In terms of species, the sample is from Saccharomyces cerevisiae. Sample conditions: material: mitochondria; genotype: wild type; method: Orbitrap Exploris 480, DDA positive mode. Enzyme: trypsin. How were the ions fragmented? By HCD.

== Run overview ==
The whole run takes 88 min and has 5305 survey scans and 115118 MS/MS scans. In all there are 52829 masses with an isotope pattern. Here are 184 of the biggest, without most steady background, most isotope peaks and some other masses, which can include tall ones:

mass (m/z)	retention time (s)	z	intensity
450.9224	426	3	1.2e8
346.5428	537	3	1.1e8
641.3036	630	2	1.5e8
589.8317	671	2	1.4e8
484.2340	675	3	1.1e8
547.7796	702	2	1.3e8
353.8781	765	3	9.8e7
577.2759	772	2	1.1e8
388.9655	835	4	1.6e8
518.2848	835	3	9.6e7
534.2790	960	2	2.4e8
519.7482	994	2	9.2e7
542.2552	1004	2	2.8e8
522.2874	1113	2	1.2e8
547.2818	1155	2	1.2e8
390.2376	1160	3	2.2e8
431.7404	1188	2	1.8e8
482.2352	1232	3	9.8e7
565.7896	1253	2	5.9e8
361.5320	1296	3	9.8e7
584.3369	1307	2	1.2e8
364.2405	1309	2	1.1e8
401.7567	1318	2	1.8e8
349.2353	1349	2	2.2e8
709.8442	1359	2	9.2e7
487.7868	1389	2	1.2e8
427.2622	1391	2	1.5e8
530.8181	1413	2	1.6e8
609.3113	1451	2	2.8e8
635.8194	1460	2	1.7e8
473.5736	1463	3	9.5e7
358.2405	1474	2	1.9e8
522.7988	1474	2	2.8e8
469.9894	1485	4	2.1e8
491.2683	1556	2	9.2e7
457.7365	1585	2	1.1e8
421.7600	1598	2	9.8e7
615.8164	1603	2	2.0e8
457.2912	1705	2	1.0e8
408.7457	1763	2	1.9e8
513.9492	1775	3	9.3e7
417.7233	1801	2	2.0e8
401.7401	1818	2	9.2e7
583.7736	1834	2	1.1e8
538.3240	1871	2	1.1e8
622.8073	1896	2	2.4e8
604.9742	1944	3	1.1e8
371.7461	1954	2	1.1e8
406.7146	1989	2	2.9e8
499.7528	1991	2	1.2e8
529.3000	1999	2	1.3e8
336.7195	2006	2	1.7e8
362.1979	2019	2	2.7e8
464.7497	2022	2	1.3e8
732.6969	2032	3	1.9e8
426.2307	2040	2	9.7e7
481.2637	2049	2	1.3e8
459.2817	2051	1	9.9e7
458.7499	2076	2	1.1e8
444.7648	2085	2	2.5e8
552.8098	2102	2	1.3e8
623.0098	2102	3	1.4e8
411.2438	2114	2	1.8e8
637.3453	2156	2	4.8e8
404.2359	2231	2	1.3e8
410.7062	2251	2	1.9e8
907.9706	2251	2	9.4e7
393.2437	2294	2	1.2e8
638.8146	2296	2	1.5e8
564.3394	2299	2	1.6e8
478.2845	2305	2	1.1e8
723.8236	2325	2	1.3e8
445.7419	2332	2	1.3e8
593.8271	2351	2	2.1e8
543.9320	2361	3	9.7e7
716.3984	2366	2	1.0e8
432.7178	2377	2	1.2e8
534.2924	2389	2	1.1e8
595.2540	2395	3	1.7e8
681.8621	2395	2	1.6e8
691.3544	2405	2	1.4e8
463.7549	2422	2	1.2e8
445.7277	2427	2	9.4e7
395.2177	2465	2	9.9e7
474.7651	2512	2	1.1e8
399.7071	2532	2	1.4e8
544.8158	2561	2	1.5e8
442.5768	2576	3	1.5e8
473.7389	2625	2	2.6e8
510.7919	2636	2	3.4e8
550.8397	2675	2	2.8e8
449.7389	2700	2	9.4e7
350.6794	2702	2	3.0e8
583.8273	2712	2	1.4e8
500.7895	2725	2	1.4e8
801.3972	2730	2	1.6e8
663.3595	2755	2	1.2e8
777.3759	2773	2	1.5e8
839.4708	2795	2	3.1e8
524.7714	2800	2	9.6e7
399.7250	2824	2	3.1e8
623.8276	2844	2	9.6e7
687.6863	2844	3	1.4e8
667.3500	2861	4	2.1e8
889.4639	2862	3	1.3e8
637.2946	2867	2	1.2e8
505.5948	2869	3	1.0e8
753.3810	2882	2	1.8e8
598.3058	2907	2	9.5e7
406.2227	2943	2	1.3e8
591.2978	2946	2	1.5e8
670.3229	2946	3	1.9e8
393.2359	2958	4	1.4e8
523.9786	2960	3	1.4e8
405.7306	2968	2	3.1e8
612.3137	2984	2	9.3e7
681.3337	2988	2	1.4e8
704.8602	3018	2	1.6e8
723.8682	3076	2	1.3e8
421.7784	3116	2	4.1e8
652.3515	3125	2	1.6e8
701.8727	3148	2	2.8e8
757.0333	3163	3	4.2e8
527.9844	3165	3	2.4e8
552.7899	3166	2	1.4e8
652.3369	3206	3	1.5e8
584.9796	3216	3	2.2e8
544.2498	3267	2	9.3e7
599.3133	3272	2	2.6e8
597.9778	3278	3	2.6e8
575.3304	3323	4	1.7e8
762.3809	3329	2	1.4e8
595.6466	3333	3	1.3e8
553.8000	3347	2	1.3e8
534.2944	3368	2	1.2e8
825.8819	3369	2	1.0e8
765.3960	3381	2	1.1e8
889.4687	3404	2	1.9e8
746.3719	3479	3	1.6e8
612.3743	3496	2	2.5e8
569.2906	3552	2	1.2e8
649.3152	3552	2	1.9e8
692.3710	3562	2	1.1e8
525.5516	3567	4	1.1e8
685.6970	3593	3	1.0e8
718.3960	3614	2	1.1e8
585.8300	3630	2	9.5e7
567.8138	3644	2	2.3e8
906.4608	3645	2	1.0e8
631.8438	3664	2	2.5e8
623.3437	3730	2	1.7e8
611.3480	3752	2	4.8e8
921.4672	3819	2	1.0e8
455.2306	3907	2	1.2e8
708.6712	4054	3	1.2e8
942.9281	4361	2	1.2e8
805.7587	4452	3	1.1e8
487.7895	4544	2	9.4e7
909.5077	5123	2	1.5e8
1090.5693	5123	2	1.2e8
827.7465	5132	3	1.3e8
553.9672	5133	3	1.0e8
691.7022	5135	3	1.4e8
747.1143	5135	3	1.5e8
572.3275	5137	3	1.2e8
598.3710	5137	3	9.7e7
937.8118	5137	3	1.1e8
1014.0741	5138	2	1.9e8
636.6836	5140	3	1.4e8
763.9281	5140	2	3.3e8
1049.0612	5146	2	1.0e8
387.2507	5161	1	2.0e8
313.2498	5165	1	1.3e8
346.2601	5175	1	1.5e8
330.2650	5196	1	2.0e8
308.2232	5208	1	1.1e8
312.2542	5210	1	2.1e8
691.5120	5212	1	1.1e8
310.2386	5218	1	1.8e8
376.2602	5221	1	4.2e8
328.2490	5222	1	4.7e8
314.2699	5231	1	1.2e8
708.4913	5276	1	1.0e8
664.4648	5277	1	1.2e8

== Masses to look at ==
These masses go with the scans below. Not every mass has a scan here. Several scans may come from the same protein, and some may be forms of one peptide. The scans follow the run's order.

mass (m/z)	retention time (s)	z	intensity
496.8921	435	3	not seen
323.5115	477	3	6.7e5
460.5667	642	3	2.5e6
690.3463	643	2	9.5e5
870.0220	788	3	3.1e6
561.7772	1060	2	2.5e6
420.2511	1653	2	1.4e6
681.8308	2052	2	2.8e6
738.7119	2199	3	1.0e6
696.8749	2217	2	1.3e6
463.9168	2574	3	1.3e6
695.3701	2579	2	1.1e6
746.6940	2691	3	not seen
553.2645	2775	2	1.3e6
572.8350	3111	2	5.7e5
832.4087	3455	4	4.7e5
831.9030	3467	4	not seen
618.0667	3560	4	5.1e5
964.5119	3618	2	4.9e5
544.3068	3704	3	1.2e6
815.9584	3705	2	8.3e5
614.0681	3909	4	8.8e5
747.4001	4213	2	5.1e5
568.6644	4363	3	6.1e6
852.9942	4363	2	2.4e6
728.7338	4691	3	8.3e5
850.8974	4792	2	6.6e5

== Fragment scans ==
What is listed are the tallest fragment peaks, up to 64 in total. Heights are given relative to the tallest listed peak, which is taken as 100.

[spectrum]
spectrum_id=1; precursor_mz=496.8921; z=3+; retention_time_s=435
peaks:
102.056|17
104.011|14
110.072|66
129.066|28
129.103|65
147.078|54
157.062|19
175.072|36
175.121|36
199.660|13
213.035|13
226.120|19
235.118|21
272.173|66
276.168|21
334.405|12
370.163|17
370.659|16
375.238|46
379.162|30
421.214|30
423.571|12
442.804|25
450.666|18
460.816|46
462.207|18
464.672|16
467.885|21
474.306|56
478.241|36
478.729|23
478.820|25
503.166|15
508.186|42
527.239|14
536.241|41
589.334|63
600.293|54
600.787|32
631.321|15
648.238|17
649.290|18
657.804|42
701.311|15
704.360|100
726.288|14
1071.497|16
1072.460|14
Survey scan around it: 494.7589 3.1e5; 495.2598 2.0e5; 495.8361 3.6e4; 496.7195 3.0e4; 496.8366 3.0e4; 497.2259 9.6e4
Likeliest peptide: SSDKDDHDDVVTR
Conf.: 0.99
Also possible: none in contention
Labelled peaks: 110.07 = H immonium; 147.08 = a2+; 157.06 = b2-H2O+; 175.07 = b2+; 175.12 = y1+; 276.17 = y2+; 375.24 = y3+; 421.21 = y7++; 467.89 = y12+++; 474.31 = y4+; 478.73 = y8++; 508.19 = b9++; 527.24 = y9-H2O++; 536.24 = y9++; 589.33 = y5+; 600.29 = y10++; 649.29 = y11-NH3++; 657.80 = y11++; 701.31 = y12++; 704.36 = y6+

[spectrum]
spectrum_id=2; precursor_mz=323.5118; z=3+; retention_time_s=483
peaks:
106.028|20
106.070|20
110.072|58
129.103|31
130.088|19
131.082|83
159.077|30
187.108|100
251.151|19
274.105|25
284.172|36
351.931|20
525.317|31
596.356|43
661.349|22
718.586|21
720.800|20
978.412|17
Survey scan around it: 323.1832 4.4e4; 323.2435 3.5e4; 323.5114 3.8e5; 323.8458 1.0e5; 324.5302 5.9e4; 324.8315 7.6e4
Likeliest peptide: SADVAAGLHK
Conf.: 0.95
Also possible: none in contention
Labelled peaks: 110.07 = H immonium; 129.10 = y1-H2O+; 130.09 = y1-NH3+; 131.08 = a2+; 159.08 = b2+; 251.15 = int LH; 274.11 = b3+; 284.17 = y2+; 525.32 = y5+; 596.36 = y6+

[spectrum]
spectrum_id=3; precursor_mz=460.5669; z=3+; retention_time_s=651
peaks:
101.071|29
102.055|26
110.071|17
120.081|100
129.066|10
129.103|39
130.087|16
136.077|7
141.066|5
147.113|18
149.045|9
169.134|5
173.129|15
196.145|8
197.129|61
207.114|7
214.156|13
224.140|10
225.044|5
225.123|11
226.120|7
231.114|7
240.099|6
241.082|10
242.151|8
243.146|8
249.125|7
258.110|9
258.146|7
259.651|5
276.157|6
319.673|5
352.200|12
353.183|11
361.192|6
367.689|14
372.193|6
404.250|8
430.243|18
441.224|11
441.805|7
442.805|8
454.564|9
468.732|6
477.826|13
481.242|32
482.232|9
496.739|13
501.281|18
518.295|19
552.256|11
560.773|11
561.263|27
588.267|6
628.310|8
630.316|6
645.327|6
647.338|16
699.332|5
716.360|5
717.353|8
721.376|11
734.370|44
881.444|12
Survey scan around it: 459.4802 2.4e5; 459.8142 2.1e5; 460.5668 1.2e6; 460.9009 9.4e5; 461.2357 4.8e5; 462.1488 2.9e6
Likeliest peptide: QLQEFSENKEK
Conf.: 0.99
Also possible: none in contention
Labelled peaks: 101.07 = a1+; 102.06 = E immonium; 120.08 = F immonium; 129.10 = y1-H2O+; 130.09 = y1-NH3+; 147.11 = y1+; 214.16 = a2+; 224.14 = b2-H2O+; 225.12 = b2-NH3+; 240.10 = int QE-H2O; 242.15 = b2+; 243.15 = int NK; 258.11 = int QE; 258.15 = y2-H2O+; 259.65 = y4++; 276.16 = y2+; 352.20 = b3-H2O+; 353.18 = b3-NH3+; 367.69 = y6++; 404.25 = y3+; 441.22 = y7++; 454.56 = precursor-H2O+++; 481.24 = b4-H2O+; 496.74 = y8-H2O++; 518.30 = y4+; 560.77 = y9-H2O++; 561.26 = y9-NH3++; 628.31 = b5-H2O+; 630.32 = y5-NH3+; 647.34 = y5+; 716.36 = y6-H2O+; 734.37 = y6+; 881.44 = y7+

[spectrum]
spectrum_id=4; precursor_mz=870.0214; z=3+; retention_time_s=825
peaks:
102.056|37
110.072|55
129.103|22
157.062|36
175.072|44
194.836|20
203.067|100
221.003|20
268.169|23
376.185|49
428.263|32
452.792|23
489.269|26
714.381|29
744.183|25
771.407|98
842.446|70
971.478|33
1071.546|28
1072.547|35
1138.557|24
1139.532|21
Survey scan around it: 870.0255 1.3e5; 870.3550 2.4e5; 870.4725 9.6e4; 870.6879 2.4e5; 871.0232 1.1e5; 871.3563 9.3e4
Likeliest peptide: no peptide assigned

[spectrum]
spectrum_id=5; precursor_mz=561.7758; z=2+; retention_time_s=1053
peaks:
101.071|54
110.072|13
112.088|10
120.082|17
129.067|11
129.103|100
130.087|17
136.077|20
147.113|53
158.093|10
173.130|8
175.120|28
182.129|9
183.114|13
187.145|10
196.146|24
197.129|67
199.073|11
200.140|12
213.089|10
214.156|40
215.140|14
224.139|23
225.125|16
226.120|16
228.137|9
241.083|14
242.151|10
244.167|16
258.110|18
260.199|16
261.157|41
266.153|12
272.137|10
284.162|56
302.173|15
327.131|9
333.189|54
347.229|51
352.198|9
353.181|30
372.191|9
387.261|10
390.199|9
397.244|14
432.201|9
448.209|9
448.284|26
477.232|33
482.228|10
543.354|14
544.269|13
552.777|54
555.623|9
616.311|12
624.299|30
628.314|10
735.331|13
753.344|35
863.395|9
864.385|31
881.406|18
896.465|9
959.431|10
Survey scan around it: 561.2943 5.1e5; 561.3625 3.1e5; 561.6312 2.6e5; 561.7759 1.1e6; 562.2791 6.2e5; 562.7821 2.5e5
Relative to scan 3, the neutral mass is about 257.14 Da lighter. Shared peaks include scan 3's b2+ and y1+. Shifted by that mass: that scan's y4+ to 261.16 (y2+ here), y5+ to 390.20 (y3+ here), y6+ to 477.23 (y4+ here), y7+ to 624.30 (y5+ here).
Likeliest peptide: QLQEFSENK
Conf.: 0.99
Also possible: none in contention
Labelled peaks: 101.07 = a1+; 120.08 = F immonium; 129.10 = y1-H2O+; 130.09 = y1-NH3+; 147.11 = y1+; 214.16 = a2+; 224.14 = b2-H2O+; 225.13 = b2-NH3+; 242.15 = b2+; 258.11 = int QE; 261.16 = y2+; 352.20 = b3-H2O+; 353.18 = b3-NH3+; 372.19 = y3-H2O+; 390.20 = y3+; 432.20 = y7-H2O++; 477.23 = y4+; 482.23 = b4-NH3+; 552.78 = precursor-H2O++; 624.30 = y5+; 628.31 = b5-H2O+; 735.33 = y6-H2O+; 753.34 = y6+; 863.40 = y7-H2O+; 881.41 = y7+

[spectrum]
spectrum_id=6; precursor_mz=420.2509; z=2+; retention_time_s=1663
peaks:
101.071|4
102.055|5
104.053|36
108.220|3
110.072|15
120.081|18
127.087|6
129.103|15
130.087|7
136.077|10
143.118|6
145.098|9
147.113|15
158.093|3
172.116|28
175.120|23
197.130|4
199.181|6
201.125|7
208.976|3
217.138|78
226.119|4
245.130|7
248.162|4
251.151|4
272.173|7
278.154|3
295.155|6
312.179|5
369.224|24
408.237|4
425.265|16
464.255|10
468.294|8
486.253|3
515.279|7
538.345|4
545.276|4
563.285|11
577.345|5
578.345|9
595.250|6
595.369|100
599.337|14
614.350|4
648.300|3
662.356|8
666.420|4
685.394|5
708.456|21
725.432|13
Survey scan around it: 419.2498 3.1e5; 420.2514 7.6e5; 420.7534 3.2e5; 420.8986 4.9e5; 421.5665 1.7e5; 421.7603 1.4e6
Likeliest peptide: MIGILHR
Conf.: 0.99
Also possible: none in contention
Labelled peaks: 104.05 = M immonium; 110.07 = H immonium; 158.09 = y1-NH3+; 175.12 = y1+; 217.14 = a2+; 245.13 = b2+; 251.15 = int LH; 295.16 = y2-NH3+; 312.18 = y2+; 408.24 = y3-NH3+; 425.27 = y3+; 538.35 = y4+; 578.35 = y5-NH3+; 595.37 = y5+; 708.46 = y6+
Probably mixed in: KPSSYVMVPRP/3 at m/z 420.90, with 272.17 = y2+; 369.22 = y3+; 468.29 = y4+; 563.29 = b5+; 599.34 = y5+; 662.36 = b6+

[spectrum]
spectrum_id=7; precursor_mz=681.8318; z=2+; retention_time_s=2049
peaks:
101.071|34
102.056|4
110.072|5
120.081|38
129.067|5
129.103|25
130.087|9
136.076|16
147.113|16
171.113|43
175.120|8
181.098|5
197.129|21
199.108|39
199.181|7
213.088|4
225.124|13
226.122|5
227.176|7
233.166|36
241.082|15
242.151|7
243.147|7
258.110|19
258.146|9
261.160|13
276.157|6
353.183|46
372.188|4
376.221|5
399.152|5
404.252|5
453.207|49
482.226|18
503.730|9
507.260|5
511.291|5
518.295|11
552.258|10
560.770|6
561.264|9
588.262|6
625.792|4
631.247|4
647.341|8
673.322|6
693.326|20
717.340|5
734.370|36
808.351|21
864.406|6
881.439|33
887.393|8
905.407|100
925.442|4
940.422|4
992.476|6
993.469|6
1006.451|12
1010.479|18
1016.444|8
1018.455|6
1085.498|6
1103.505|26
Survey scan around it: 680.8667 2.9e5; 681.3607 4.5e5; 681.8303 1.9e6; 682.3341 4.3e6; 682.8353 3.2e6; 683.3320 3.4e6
Compared with scan 3, the neutral mass is about 17.03 Da lighter. The peaks in common include that scan's y1+, y2+, y3+, y4+, y5+, y6+ and y7+. Shifted by that mass: that scan's b2+ to 225.12.
Likeliest peptide: (pyro)-QLQEFSENKEK
Conf.: 0.99
Also possible: none in contention
Labelled peaks: 101.07 = Q immonium; 102.06 = E immonium; 120.08 = F immonium; 129.10 = y1-H2O+; 130.09 = y1-NH3+; 147.11 = y1+; 197.13 = a2+; 225.12 = b2+; 258.15 = y2-H2O+; 276.16 = y2+; 353.18 = b3+; 372.19 = int ENK; 404.25 = y3+; 482.23 = b4+; 518.30 = y4+; 560.77 = y9-H2O++; 561.26 = y9-NH3++; 647.34 = y5+; 673.32 = precursor-NH3++; 717.34 = y6-NH3+; 734.37 = y6+; 864.41 = y7-NH3+; 881.44 = y7+; 992.48 = y8-H2O+; 1010.48 = y8+

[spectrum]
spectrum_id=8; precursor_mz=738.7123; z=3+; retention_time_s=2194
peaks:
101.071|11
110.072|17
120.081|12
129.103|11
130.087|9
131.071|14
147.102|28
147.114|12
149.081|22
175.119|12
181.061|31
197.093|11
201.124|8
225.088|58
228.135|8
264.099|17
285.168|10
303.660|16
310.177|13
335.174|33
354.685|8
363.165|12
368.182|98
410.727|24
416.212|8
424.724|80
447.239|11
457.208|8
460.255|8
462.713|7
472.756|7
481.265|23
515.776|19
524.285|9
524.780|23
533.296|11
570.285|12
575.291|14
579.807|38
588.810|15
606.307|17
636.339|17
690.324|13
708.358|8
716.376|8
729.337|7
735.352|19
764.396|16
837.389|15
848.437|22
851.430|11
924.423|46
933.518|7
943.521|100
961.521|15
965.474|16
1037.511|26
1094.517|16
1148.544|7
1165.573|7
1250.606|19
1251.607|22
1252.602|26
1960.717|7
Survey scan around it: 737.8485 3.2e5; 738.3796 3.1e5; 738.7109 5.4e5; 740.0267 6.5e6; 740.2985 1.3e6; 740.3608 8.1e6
Likeliest peptide: QRPSHELLSQLSFDQHYK as its M+1 isotope
Conf.: 0.99
Also possible: none in contention
Labelled peaks: 101.07 = a1+; 110.07 = H immonium; 120.08 = F immonium; 129.10 = y1-H2O+; 130.09 = y1-NH3+; 147.11 = y1+; 201.12 = int LS; 285.17 = b2+; 303.66 = b5++; 310.18 = y2+; 368.18 = b6++; 416.21 = b7-NH3++; 424.72 = b7++; 447.24 = y3+; 462.71 = y7++; 472.76 = b8-NH3++; 481.27 = b8++; 515.78 = b9-H2O++; 524.78 = b9++; 575.29 = y4+; 579.81 = b10-H2O++; 588.81 = b10++; 606.31 = b5+; 636.34 = b11-H2O++; 690.32 = y5+; 735.35 = b6+; 837.39 = y6+; 848.44 = b7+; 924.42 = y7+; 943.52 = b8-H2O+; 961.52 = b8+; 1037.51 = y8+; 1148.54 = y9-NH3+; 1165.57 = y9+; 1252.60 = y10+

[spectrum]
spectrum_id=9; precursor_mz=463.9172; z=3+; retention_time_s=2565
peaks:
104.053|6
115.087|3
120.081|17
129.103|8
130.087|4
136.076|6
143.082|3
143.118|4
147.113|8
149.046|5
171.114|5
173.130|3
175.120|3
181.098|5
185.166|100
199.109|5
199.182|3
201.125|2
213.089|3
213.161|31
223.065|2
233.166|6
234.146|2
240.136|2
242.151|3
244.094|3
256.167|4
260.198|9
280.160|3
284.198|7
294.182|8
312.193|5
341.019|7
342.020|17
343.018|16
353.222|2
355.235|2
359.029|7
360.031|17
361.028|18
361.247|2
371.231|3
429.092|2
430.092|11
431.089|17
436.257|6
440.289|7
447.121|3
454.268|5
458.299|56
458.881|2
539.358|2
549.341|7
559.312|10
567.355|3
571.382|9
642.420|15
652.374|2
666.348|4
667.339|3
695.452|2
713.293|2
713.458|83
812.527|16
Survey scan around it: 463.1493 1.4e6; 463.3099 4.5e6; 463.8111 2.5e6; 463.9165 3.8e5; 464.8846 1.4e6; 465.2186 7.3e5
Likeliest peptide: EKEILSMPDLSK
Conf.: 0.85
Also possible: none in contention
Labelled peaks: 104.05 = M immonium; 129.10 = y1-H2O+; 130.09 = y1-NH3+; 147.11 = y1+; 234.15 = y2+; 240.14 = b2-H2O+; 280.16 = y5++; 559.31 = y5+

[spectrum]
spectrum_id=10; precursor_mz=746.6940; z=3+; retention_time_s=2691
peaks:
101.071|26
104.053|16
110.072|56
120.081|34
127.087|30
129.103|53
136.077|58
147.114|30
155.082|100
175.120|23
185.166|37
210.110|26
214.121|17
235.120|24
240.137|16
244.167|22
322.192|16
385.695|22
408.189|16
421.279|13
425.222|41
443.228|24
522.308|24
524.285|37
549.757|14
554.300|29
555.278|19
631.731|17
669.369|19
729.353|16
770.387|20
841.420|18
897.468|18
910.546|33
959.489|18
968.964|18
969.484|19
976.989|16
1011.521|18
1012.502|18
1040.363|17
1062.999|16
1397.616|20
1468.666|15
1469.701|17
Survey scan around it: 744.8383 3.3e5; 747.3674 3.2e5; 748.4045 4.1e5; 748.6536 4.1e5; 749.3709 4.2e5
Likeliest peptide: PGMPHLHAQEENNNFSIFR
Conf.: 0.99
Also possible: none in contention
Labelled peaks: 101.07 = Q immonium; 104.05 = M immonium; 110.07 = H immonium; 120.08 = F immonium; 127.09 = a2+; 155.08 = b2+; 175.12 = y1+; 235.12 = int PH; 322.19 = y2+; 385.70 = b7++; 522.31 = y4+; 549.76 = b10++; 669.37 = y5+; 770.39 = b7+; 841.42 = b8+; 897.47 = y7+; 969.48 = b9+; 976.99 = y16++; 1011.52 = y8+; 1468.67 = y12+

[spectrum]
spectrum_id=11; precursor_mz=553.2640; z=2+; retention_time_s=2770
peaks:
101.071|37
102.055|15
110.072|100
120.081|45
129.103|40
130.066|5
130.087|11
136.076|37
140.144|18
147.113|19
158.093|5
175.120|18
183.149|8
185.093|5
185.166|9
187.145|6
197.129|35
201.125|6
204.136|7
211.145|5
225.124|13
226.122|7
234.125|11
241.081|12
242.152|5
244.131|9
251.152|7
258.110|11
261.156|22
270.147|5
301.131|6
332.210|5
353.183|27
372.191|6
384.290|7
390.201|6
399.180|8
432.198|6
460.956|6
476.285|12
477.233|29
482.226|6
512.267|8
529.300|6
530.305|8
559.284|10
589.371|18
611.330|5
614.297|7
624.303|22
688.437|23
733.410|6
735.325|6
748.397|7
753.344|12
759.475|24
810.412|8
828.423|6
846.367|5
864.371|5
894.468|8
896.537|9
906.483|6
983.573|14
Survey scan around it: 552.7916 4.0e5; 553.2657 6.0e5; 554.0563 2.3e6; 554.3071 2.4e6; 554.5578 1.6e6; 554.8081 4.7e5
Relative to scan 5, this peptide measures about 17.02 Da lighter. Shared peaks include that scan's y1+, y2+, y3+, y4+, y5+ and y6+. Moved by the same mass: scan 5's b2+ to 225.12.
Likeliest peptide: (pyro)-QLQEFSENK
Conf.: 0.99
Also possible: none in contention
Labelled peaks: 101.07 = Q immonium; 102.06 = E immonium; 120.08 = F immonium; 129.10 = y1-H2O+; 130.09 = y1-NH3+; 147.11 = y1+; 197.13 = a2+; 225.12 = b2+; 244.13 = y2-NH3+; 261.16 = y2+; 353.18 = b3+; 372.19 = y3-H2O+; 390.20 = y3+; 432.20 = y7-H2O++; 477.23 = y4+; 482.23 = b4+; 624.30 = y5+; 753.34 = y6+; 864.37 = y7-NH3+
Probably mixed in: NFHLVHPSANISHAVLSTIR/4 at m/z 554.06, with 175.12 = y1+; 399.18 = b3+; 476.29 = y4+; 512.27 = b4+; 589.37 = y5+; 611.33 = b5+; 688.44 = y6+; 759.48 = y7+; 896.54 = y8+; 983.57 = y9+

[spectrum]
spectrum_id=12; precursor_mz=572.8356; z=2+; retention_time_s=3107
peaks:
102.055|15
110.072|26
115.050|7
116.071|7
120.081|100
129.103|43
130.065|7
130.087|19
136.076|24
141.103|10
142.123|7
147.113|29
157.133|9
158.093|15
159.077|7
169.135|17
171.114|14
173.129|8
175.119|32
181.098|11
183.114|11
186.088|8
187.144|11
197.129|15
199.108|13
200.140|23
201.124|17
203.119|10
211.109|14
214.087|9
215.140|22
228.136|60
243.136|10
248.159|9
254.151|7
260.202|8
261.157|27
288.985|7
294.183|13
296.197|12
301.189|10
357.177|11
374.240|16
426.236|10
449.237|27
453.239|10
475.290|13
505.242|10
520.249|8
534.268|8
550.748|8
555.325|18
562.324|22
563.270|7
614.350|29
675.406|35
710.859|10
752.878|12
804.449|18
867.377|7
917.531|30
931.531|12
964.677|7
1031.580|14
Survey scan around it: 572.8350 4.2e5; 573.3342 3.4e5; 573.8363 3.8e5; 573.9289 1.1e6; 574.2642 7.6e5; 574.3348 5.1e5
Likeliest peptide: INLELLSNTK
Conf.: 0.99
Also possible: none in contention
Labelled peaks: 102.06 = E immonium; 129.10 = y1-H2O+; 130.09 = y1-NH3+; 147.11 = y1+; 200.14 = a2+; 211.11 = b2-NH3+; 228.14 = b2+; 248.16 = y2+; 357.18 = int NLE; 449.24 = y4+; 453.24 = b4-NH3+; 562.32 = y5+; 675.41 = y6+; 804.45 = y7+; 917.53 = y8+; 1031.58 = y9+

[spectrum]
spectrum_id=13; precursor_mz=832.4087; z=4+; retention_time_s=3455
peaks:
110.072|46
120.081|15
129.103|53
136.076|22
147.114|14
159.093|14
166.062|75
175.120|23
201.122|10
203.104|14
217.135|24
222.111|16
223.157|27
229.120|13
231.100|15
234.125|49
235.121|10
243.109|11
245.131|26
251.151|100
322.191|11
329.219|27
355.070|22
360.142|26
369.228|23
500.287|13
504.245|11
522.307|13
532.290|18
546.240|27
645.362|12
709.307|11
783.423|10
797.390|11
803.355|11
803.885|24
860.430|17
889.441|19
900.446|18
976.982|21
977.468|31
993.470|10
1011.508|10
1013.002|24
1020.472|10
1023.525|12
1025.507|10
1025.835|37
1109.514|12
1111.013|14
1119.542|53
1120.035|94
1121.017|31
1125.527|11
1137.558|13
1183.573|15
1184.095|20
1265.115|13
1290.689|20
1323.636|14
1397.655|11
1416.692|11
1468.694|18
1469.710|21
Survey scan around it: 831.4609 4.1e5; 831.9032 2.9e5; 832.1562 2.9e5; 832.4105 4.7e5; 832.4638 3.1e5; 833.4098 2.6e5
Likeliest peptide: IHPFWDYKPGMPHLHAQEENNNFSIFR as its M+2 isotope
Conf.: 0.99
Also possible: none in contention
Labelled peaks: 110.07 = H immonium; 120.08 = F immonium; 136.08 = Y immonium; 159.09 = W immonium; 175.12 = y1+; 223.16 = a2+; 251.15 = b2+; 322.19 = y2+; 522.31 = y4+; 546.24 = int PFWD; 709.31 = int PFWDY; 783.42 = y6+; 803.89 = b13++; 860.43 = b14++; 976.98 = y16++; 1011.51 = y8+; 1025.51 = y25+++; 1025.84 = y25+++ 13C; 1111.01 = y19-NH3++; 1119.54 = y19++; 1120.04 = y19++ 13C; 1183.57 = y20++; 1265.12 = y21++; 1397.66 = y11+; 1468.69 = y12+; 1469.71 = b12+

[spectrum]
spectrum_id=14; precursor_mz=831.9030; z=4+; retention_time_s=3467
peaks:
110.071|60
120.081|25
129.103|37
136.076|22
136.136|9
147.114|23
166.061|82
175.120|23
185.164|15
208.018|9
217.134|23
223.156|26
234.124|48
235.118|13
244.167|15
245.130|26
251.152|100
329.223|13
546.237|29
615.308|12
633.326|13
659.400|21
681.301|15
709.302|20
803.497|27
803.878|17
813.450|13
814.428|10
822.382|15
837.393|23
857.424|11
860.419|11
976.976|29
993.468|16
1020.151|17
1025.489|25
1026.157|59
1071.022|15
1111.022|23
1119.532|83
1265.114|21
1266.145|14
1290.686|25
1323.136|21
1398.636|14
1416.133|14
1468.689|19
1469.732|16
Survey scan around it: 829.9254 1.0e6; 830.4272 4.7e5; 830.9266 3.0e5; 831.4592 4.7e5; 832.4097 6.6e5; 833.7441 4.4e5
Compared with scan 10, the neutral mass is about 1086.52 Da heavier. Recurring here: that scan's y1+, y12+ and y16++.
Likeliest peptide: IHPFWDYKPGMPHLHAQEENNNFSIFR
Conf.: 0.90
Also possible: none in contention
Labelled peaks: 110.07 = H immonium; 120.08 = F immonium; 136.08 = Y immonium; 175.12 = y1+; 217.13 = int PF-CO; 223.16 = a2+; 235.12 = int HP; 245.13 = int PF; 251.15 = b2+; 546.24 = int PFWD; 633.33 = int PGMPHL; 709.30 = int PFWDY; 837.39 = int PFWDYK; 976.98 = y16++; 1025.49 = y25+++; 1111.02 = y19-NH3++; 1119.53 = y19++; 1265.11 = y21++; 1468.69 = y12+

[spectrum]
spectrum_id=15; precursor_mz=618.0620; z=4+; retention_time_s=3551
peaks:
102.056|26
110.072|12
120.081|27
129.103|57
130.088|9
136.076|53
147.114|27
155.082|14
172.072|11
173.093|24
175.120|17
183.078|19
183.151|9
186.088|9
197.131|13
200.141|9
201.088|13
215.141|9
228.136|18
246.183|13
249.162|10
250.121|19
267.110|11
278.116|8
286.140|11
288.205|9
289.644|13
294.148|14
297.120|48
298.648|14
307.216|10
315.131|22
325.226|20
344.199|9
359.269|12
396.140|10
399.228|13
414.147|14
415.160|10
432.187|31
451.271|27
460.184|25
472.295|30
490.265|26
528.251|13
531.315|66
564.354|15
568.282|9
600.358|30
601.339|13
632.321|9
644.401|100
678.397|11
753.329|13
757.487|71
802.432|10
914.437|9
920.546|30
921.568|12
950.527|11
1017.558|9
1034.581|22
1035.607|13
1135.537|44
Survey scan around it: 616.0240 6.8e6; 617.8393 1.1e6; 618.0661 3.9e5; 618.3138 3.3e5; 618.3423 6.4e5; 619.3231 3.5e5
Likeliest peptide: EHM(ox)PIEINLLKPDDDELYLR
Conf.: 0.90
Also possible: none in contention
Labelled peaks: 102.06 = a1+; 110.07 = H immonium; 136.08 = Y immonium; 175.12 = y1+; 267.11 = b2+; 288.21 = y2+; 396.14 = b3-H2O+; 414.15 = b3+; 451.27 = y3+; 564.35 = y4+; 632.32 = y10++; 753.33 = b6+; 802.43 = y13++; 1135.54 = y9+

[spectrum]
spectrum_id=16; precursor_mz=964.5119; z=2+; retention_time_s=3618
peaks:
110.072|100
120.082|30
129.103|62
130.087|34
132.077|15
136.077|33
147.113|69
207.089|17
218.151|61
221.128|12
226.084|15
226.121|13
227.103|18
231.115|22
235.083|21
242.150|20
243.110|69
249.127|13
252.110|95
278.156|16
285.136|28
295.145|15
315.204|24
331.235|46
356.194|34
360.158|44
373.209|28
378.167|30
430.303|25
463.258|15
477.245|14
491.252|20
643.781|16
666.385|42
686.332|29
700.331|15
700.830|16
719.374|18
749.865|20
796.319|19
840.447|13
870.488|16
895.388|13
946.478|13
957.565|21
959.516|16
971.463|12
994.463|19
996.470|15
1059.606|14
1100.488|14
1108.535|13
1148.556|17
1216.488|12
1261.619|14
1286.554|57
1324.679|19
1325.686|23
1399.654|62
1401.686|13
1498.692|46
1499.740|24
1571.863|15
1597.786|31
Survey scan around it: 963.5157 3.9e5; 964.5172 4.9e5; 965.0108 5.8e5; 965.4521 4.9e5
Likeliest peptide: FTELLDDHEDAIVVLAK
Conf.: 0.99
Also possible: none in contention
Labelled peaks: 110.07 = H immonium; 120.08 = F immonium; 129.10 = y1-H2O+; 130.09 = y1-NH3+; 147.11 = y1+; 218.15 = y2+; 221.13 = a2+; 231.12 = b2-H2O+; 249.13 = b2+; 331.24 = y3+; 360.16 = b3-H2O+; 378.17 = b3+; 430.30 = y4+; 463.26 = a4+; 491.25 = b4+; 643.78 = b11++; 700.33 = b12++; 700.83 = b12++ 13C; 719.37 = b6+; 749.87 = b13++; 840.45 = y15++; 957.57 = y9+; 971.46 = b8+; 1100.49 = b9+; 1286.55 = b11+; 1324.68 = y12+; 1325.69 = y12+ 13C; 1399.65 = b12+; 1498.69 = b13+; 1597.79 = b14+

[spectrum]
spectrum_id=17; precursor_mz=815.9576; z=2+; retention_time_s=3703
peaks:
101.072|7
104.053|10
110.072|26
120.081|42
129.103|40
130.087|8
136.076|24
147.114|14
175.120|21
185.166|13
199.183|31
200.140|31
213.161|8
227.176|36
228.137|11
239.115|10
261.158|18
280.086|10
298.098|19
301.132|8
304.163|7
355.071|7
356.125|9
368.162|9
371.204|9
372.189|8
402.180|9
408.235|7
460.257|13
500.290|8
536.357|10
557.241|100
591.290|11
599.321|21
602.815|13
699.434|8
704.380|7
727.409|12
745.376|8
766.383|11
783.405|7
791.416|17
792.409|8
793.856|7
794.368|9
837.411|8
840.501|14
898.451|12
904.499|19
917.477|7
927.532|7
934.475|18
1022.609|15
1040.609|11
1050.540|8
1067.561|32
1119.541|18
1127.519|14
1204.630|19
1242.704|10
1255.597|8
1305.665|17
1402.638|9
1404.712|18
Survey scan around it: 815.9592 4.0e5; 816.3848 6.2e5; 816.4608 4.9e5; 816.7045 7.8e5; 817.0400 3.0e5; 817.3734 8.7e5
Likeliest peptide: LLVTHYLSLMAQNK
Conf.: 0.99
Also possible: none in contention
Labelled peaks: 101.07 = Q immonium; 104.05 = M immonium; 110.07 = H immonium; 129.10 = y1-H2O+; 130.09 = y1-NH3+; 136.08 = Y immonium; 147.11 = y1+; 185.17 = int LV-CO; 199.18 = a2+; 213.16 = int LV; 227.18 = b2+; 239.12 = int TH; 261.16 = y2+; 301.13 = int HY; 371.20 = y3-H2O+; 372.19 = y3-NH3+; 402.18 = int THY; 460.26 = y4+; 591.29 = y5+; 602.82 = y10++; 704.38 = y6+; 727.41 = b6+; 791.42 = y7+; 840.50 = b7+; 904.50 = y8+; 927.53 = b8+; 1022.61 = b9-H2O+; 1040.61 = b9+; 1050.54 = y9-NH3+; 1067.56 = y9+; 1204.63 = y10+; 1242.70 = b11+; 1305.67 = y11+

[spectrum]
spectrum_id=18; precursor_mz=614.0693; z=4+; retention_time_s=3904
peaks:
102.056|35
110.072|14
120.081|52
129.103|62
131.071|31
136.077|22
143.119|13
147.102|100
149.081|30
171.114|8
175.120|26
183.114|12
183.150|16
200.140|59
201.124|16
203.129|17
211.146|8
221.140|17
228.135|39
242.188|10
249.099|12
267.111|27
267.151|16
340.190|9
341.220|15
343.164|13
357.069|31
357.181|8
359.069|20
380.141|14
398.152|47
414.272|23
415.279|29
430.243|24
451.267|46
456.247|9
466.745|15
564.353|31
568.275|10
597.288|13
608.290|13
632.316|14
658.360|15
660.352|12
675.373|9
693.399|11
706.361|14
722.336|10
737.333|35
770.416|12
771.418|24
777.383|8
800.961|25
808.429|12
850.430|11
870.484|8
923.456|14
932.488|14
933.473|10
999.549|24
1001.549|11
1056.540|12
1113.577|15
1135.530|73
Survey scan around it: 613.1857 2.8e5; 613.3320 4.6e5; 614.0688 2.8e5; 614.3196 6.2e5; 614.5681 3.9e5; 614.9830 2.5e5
Relative to scan 15, the neutral mass is about 15.97 Da lighter. Recurring here: scan 15's b2+, y1+, y3+, y4+, y9+ and y10++.
Likeliest peptide: EHMPIEINLLKPDDDELYLR
Conf.: 0.99
Also possible: none in contention
Labelled peaks: 102.06 = a1+; 110.07 = H immonium; 136.08 = Y immonium; 175.12 = y1+; 249.10 = b2-H2O+; 267.11 = b2+; 340.19 = int PIE; 341.22 = int INL; 357.18 = int EIN; 380.14 = b3-H2O+; 398.15 = b3+; 451.27 = y3+; 564.35 = y4+; 568.28 = y9++; 608.29 = b5+; 632.32 = y10++; 693.40 = y5+; 737.33 = b6+; 808.43 = y6+; 850.43 = b7+; 923.46 = y7+; 1135.53 = y9+

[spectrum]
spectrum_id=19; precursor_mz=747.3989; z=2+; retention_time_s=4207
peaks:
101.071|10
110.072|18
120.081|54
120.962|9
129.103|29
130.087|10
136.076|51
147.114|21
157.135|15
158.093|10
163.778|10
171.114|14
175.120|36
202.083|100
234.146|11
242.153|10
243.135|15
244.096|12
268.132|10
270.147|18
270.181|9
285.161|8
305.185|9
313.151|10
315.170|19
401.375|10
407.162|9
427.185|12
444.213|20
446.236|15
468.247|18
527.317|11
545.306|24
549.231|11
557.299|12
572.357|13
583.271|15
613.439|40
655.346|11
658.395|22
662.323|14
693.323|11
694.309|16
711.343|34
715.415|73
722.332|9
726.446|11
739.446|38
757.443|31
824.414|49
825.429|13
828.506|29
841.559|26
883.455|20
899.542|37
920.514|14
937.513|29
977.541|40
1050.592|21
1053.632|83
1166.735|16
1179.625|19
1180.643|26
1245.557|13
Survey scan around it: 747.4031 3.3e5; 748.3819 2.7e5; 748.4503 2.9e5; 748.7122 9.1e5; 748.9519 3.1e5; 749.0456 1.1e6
Likeliest peptide: SNIELLIQDYASK
Conf.: 0.99
Also possible: none in contention
Labelled peaks: 101.07 = Q immonium; 129.10 = y1-H2O+; 130.09 = y1-NH3+; 136.08 = Y immonium; 147.11 = y1+; 202.08 = b2+; 234.15 = y2+; 305.19 = y3+; 315.17 = b3+; 407.16 = int QDY; 427.19 = b4-NH3+; 444.21 = b4+; 468.25 = y4+; 557.30 = b5+; 583.27 = y5+; 693.32 = y6-H2O+; 694.31 = y6-NH3+; 711.34 = y6+; 824.41 = y7+; 937.51 = y8+; 1050.59 = y9+; 1179.63 = y10+

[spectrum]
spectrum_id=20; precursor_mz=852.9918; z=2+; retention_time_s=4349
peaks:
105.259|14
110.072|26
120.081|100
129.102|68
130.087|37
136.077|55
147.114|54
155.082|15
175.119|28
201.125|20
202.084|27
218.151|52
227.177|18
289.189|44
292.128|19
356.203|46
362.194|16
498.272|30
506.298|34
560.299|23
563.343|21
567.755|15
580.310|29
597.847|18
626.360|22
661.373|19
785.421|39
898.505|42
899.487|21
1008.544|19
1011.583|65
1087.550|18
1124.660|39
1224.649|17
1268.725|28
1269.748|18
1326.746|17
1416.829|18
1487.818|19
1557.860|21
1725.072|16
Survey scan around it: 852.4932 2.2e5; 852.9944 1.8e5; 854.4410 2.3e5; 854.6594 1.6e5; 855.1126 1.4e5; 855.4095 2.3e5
Likeliest peptide: RGILETDLLLSGFAAK as its M+1 isotope
Conf.: 0.99
Also possible: none in contention
Labelled peaks: 120.08 = F immonium; 129.10 = y1-H2O+; 130.09 = y1-NH3+; 147.11 = y1+; 201.13 = y2-NH3+; 218.15 = y2+; 227.18 = int IL; 289.19 = y3+; 292.13 = int SGF; 506.30 = b9++; 580.31 = y6+; 597.85 = b11-NH3++; 626.36 = b12-NH3++; 785.42 = b7+; 898.51 = b8+; 1011.58 = b9+; 1124.66 = b10+; 1268.73 = b12+; 1557.86 = b15+

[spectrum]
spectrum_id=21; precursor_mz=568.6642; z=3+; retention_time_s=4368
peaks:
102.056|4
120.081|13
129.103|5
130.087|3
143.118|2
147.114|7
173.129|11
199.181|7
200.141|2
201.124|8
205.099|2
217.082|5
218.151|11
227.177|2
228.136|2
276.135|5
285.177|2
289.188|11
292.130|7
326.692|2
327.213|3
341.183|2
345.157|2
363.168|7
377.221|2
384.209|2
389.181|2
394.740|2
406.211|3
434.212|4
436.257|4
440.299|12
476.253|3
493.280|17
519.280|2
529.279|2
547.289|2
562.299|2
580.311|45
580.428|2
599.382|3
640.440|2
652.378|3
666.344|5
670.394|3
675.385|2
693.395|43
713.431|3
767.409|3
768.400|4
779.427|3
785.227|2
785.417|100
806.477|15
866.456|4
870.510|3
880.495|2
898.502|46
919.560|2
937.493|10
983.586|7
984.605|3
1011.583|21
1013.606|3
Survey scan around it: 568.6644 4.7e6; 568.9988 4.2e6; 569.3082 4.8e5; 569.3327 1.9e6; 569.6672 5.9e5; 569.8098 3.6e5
Likeliest peptide: RGILETDLLLSGFAAK
Conf.: 0.99
Also possible: none in contention
Labelled peaks: 102.06 = E immonium; 120.08 = F immonium; 129.10 = y1-H2O+; 130.09 = y1-NH3+; 147.11 = y1+; 199.18 = int IL-CO; 200.14 = y2-H2O+; 201.12 = y2-NH3+; 205.10 = int GF; 217.08 = int TD; 218.15 = y2+; 227.18 = int IL; 276.14 = int GFA; 285.18 = b5++; 289.19 = y3+; 292.13 = int SGF; 326.69 = b6-H2O++; 327.21 = b3+; 363.17 = int SGFA; 384.21 = b7-H2O++; 394.74 = y8-H2O++; 436.26 = y4+; 440.30 = b4+; 476.25 = y5-NH3+; 493.28 = y5+; 562.30 = y6-H2O+; 580.31 = y6+; 652.38 = b6-H2O+; 670.39 = b6+; 675.39 = y7-H2O+; 693.40 = y7+; 767.41 = b7-H2O+; 768.40 = b7-NH3+; 779.43 = b15++; 785.42 = b7+; 806.48 = y8+; 870.51 = a8+; 880.50 = b8-H2O+; 898.50 = b8+; 919.56 = y9+; 983.59 = a9+; 1011.58 = b9+

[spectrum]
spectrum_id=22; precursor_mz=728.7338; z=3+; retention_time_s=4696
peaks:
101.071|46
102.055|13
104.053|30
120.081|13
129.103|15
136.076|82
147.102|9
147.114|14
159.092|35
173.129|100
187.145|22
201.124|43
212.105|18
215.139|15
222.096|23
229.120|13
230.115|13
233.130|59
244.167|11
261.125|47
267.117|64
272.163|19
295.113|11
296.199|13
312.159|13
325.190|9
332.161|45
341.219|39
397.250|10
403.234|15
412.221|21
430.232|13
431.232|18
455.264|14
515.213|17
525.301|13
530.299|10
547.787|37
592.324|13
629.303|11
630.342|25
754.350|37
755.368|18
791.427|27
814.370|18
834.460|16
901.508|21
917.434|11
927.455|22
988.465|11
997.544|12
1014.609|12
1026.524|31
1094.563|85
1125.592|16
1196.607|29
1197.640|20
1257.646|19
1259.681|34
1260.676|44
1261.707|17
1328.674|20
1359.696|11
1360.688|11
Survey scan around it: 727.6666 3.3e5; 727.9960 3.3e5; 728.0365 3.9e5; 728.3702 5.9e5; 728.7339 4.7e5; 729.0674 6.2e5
Likeliest peptide: SLQTLLSIAYPYELHNPPK
Conf.: 0.99
Also possible: none in contention
Labelled peaks: 101.07 = Q immonium; 102.06 = E immonium; 129.10 = y1-H2O+; 136.08 = Y immonium; 147.11 = y1+; 173.13 = a2+; 201.12 = b2+; 244.17 = y2+; 272.16 = int SIA; 312.16 = b3-NH3+; 332.16 = int AYP; 341.22 = y3+; 412.22 = b4-H2O+; 430.23 = b4+; 455.26 = y4+; 525.30 = b5-H2O+; 547.79 = y9++; 592.32 = y5+; 834.46 = y7+; 1094.56 = y9+; 1257.65 = y10+; 1328.67 = y11+

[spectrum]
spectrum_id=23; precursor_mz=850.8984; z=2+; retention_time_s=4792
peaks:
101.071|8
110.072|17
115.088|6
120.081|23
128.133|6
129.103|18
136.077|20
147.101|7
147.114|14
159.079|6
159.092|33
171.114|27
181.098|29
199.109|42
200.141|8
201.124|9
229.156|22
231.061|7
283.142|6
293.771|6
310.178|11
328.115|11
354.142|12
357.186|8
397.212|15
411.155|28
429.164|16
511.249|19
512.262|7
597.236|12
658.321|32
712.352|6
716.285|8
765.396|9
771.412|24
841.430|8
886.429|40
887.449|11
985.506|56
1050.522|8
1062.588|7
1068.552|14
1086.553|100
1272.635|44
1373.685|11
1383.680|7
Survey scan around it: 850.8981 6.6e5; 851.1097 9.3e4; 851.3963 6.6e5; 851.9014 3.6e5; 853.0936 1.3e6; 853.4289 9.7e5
Likeliest peptide: DDPTWTVDLFNSYK
Conf.: 0.99
Also possible: none in contention
Labelled peaks: 120.08 = F immonium; 129.10 = y1-H2O+; 136.08 = Y immonium; 147.11 = y1+; 159.09 = W immonium; 171.11 = int PT-CO; 181.10 = int PT-H2O; 199.11 = int PT; 201.12 = int TV; 231.06 = b2+; 310.18 = y2+; 328.12 = b3+; 397.21 = y3+; 411.16 = b4-H2O+; 429.16 = b4+; 511.25 = y4+; 597.24 = b5-H2O+; 658.32 = y5+; 716.29 = b6+; 771.41 = y6+; 886.43 = y7+; 985.51 = y8+; 1068.55 = y9-H2O+; 1086.55 = y9+; 1272.64 = y10+; 1373.69 = y11+

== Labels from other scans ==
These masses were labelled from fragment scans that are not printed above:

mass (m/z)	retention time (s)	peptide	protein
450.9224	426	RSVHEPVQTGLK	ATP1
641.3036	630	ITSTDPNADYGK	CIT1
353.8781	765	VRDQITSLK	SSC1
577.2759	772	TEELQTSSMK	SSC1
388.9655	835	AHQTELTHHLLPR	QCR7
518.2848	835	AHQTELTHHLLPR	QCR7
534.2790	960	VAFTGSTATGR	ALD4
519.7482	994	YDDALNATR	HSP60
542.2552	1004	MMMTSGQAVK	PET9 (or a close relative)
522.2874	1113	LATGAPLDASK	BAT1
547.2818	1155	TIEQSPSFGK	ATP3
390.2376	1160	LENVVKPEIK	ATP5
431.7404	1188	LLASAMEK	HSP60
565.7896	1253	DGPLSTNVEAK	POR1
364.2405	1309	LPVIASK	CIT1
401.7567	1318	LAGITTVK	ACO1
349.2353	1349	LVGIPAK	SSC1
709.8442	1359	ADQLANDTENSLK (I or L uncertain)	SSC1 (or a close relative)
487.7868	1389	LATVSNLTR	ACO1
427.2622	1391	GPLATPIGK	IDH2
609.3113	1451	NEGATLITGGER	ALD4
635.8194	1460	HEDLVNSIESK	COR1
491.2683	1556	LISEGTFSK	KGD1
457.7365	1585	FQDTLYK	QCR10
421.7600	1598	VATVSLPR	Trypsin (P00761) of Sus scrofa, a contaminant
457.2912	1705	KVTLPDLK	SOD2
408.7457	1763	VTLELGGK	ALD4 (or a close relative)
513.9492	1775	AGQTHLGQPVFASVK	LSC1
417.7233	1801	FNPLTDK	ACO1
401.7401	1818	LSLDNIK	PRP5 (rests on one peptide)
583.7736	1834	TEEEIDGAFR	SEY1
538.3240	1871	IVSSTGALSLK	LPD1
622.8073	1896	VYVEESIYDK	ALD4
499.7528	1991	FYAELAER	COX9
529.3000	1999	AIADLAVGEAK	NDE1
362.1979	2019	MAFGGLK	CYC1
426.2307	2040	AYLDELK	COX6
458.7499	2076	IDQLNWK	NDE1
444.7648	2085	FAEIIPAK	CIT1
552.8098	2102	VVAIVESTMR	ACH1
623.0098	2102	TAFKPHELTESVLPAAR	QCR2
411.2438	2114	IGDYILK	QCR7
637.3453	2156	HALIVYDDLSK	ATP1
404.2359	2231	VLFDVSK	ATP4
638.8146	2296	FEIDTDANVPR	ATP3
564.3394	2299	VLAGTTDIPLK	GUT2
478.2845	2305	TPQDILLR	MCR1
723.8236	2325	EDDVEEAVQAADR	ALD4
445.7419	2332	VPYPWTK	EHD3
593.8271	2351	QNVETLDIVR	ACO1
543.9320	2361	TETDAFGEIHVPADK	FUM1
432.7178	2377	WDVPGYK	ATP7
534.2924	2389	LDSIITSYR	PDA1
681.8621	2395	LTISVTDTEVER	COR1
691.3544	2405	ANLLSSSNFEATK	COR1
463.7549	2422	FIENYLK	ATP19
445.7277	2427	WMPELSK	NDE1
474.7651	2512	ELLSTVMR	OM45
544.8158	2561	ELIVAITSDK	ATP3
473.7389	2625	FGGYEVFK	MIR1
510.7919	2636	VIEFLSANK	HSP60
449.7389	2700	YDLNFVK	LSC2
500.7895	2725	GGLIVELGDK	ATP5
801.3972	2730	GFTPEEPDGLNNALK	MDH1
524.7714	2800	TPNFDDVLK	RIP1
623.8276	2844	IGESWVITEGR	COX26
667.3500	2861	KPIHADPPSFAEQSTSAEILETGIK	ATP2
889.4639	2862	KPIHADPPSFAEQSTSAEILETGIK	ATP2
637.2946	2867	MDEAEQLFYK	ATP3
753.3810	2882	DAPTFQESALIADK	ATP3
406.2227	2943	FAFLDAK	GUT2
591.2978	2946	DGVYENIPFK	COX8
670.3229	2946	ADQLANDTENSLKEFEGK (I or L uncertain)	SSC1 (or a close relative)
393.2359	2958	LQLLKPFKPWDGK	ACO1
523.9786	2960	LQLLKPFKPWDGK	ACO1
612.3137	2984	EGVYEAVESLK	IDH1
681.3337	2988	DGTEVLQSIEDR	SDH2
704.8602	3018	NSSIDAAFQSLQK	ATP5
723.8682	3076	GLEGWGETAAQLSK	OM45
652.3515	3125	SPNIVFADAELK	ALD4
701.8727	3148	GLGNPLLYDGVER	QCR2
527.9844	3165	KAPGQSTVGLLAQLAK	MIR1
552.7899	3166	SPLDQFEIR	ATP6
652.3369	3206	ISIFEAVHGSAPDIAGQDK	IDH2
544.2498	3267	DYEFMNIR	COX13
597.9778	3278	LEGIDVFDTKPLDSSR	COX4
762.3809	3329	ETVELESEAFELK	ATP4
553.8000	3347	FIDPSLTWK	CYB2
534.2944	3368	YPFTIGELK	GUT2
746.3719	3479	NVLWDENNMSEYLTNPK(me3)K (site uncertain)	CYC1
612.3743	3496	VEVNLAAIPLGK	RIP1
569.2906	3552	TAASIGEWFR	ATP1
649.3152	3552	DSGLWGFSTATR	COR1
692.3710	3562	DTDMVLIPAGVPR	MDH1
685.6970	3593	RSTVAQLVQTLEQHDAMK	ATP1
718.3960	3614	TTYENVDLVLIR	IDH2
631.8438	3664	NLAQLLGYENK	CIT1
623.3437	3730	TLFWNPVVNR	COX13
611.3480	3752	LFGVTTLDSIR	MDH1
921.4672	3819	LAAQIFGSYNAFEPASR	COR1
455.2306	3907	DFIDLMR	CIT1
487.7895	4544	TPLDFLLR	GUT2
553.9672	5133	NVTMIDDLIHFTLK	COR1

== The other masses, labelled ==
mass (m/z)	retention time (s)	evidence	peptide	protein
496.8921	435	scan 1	SSDKDDHDDVVTR	SDH5
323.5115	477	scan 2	SADVAAGLHK	MRPS5
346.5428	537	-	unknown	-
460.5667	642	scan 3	QLQEFSENKEK	SDH5
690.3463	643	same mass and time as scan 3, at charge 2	QLQEFSENKEK	SDH5
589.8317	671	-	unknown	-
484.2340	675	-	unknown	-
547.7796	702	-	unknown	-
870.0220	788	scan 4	unknown	-
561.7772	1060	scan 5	QLQEFSENK	SDH5
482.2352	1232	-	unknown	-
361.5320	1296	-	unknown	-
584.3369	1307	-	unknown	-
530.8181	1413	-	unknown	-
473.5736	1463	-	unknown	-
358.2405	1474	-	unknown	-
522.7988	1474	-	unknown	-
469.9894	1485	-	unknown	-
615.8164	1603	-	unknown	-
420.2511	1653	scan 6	MIGILHR	PKP1
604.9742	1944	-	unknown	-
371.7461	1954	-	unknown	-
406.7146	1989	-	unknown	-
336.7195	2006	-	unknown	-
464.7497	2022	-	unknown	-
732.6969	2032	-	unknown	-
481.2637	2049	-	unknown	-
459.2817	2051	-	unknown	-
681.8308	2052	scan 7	(pyro)-QLQEFSENKEK	SDH5
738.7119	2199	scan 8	QRPSHELLSQLSFDQHYK as its M+1 isotope	PKP1
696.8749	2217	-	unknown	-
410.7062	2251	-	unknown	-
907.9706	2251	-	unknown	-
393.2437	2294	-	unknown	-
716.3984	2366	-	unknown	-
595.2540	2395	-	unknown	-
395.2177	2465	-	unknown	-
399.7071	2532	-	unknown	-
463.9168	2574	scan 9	EKEILSMPDLSK	SDH5
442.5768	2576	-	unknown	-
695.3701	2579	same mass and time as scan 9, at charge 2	EKEILSMPDLSK	SDH5
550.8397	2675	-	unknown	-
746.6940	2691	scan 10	PGMPHLHAQEENNNFSIFR	MRPS5
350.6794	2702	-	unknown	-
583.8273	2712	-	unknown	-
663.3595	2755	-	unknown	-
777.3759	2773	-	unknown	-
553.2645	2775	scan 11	(pyro)-QLQEFSENK	SDH5
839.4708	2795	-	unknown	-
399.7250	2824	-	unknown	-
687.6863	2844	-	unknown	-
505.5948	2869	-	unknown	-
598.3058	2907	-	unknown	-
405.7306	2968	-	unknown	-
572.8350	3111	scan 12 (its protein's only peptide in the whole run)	INLELLSNTK	IRC19 (rests on one peptide)
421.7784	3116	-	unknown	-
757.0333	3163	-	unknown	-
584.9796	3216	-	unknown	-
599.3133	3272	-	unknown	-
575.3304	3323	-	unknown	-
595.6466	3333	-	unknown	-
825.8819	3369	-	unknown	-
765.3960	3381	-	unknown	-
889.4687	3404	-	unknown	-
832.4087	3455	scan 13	IHPFWDYKPGMPHLHAQEENNNFSIFR as its M+2 isotope	MRPS5
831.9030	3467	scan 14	IHPFWDYKPGMPHLHAQEENNNFSIFR	MRPS5
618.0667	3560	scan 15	EHM(ox)PIEINLLKPDDDELYLR	PKP1
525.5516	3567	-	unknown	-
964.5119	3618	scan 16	FTELLDDHEDAIVVLAK	PKP1
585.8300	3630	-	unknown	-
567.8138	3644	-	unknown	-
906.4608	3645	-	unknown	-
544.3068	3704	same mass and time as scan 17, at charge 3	LLVTHYLSLMAQNK	PKP1
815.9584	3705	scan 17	LLVTHYLSLMAQNK	PKP1
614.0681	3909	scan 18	EHMPIEINLLKPDDDELYLR	PKP1
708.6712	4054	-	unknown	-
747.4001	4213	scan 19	SNIELLIQDYASK	PKP1
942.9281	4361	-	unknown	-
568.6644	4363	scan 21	RGILETDLLLSGFAAK	SDH5
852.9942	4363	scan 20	RGILETDLLLSGFAAK as its M+1 isotope	SDH5
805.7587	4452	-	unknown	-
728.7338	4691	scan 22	SLQTLLSIAYPYELHNPPK	PKP1
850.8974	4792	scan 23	DDPTWTVDLFNSYK	GAS1
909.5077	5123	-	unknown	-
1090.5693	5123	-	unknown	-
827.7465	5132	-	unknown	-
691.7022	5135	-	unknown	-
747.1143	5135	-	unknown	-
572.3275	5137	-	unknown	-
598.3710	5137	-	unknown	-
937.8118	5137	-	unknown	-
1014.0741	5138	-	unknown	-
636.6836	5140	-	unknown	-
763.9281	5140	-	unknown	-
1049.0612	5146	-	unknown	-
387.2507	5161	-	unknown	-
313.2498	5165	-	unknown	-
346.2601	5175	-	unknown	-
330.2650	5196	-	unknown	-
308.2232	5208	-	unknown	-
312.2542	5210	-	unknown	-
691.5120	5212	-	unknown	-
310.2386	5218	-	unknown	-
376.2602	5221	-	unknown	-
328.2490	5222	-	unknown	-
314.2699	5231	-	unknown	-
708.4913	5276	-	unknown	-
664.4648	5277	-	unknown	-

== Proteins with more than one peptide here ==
- Scans 1, 3, 5, 7, 9, 11, 20 and 21: 5 peptides of Succinate dehydrogenase assembly factor 2, mitochondrial (SDH5, Q08230). These scans cover residues 37-49, 76-91 and 140-160 of its 162 residues.
- Scans 2, 10, 13 and 14: 3 peptides of Small ribosomal subunit protein uS5m (MRPS5, P33759). These scans cover residues 65-91 and 122-131 of its 307 residues.
- Scans 6, 8, 15, 16, 17, 18, 19 and 22: 7 peptides of [Pyruvate dehydrogenase (acetyl-transferring)] kinase 1, mitochondrial (PKP1, P40530). These scans cover residues 19-36, 39-51, 118-136, 141-157, 187-200, 207-213 and 282-301 of its 394 residues.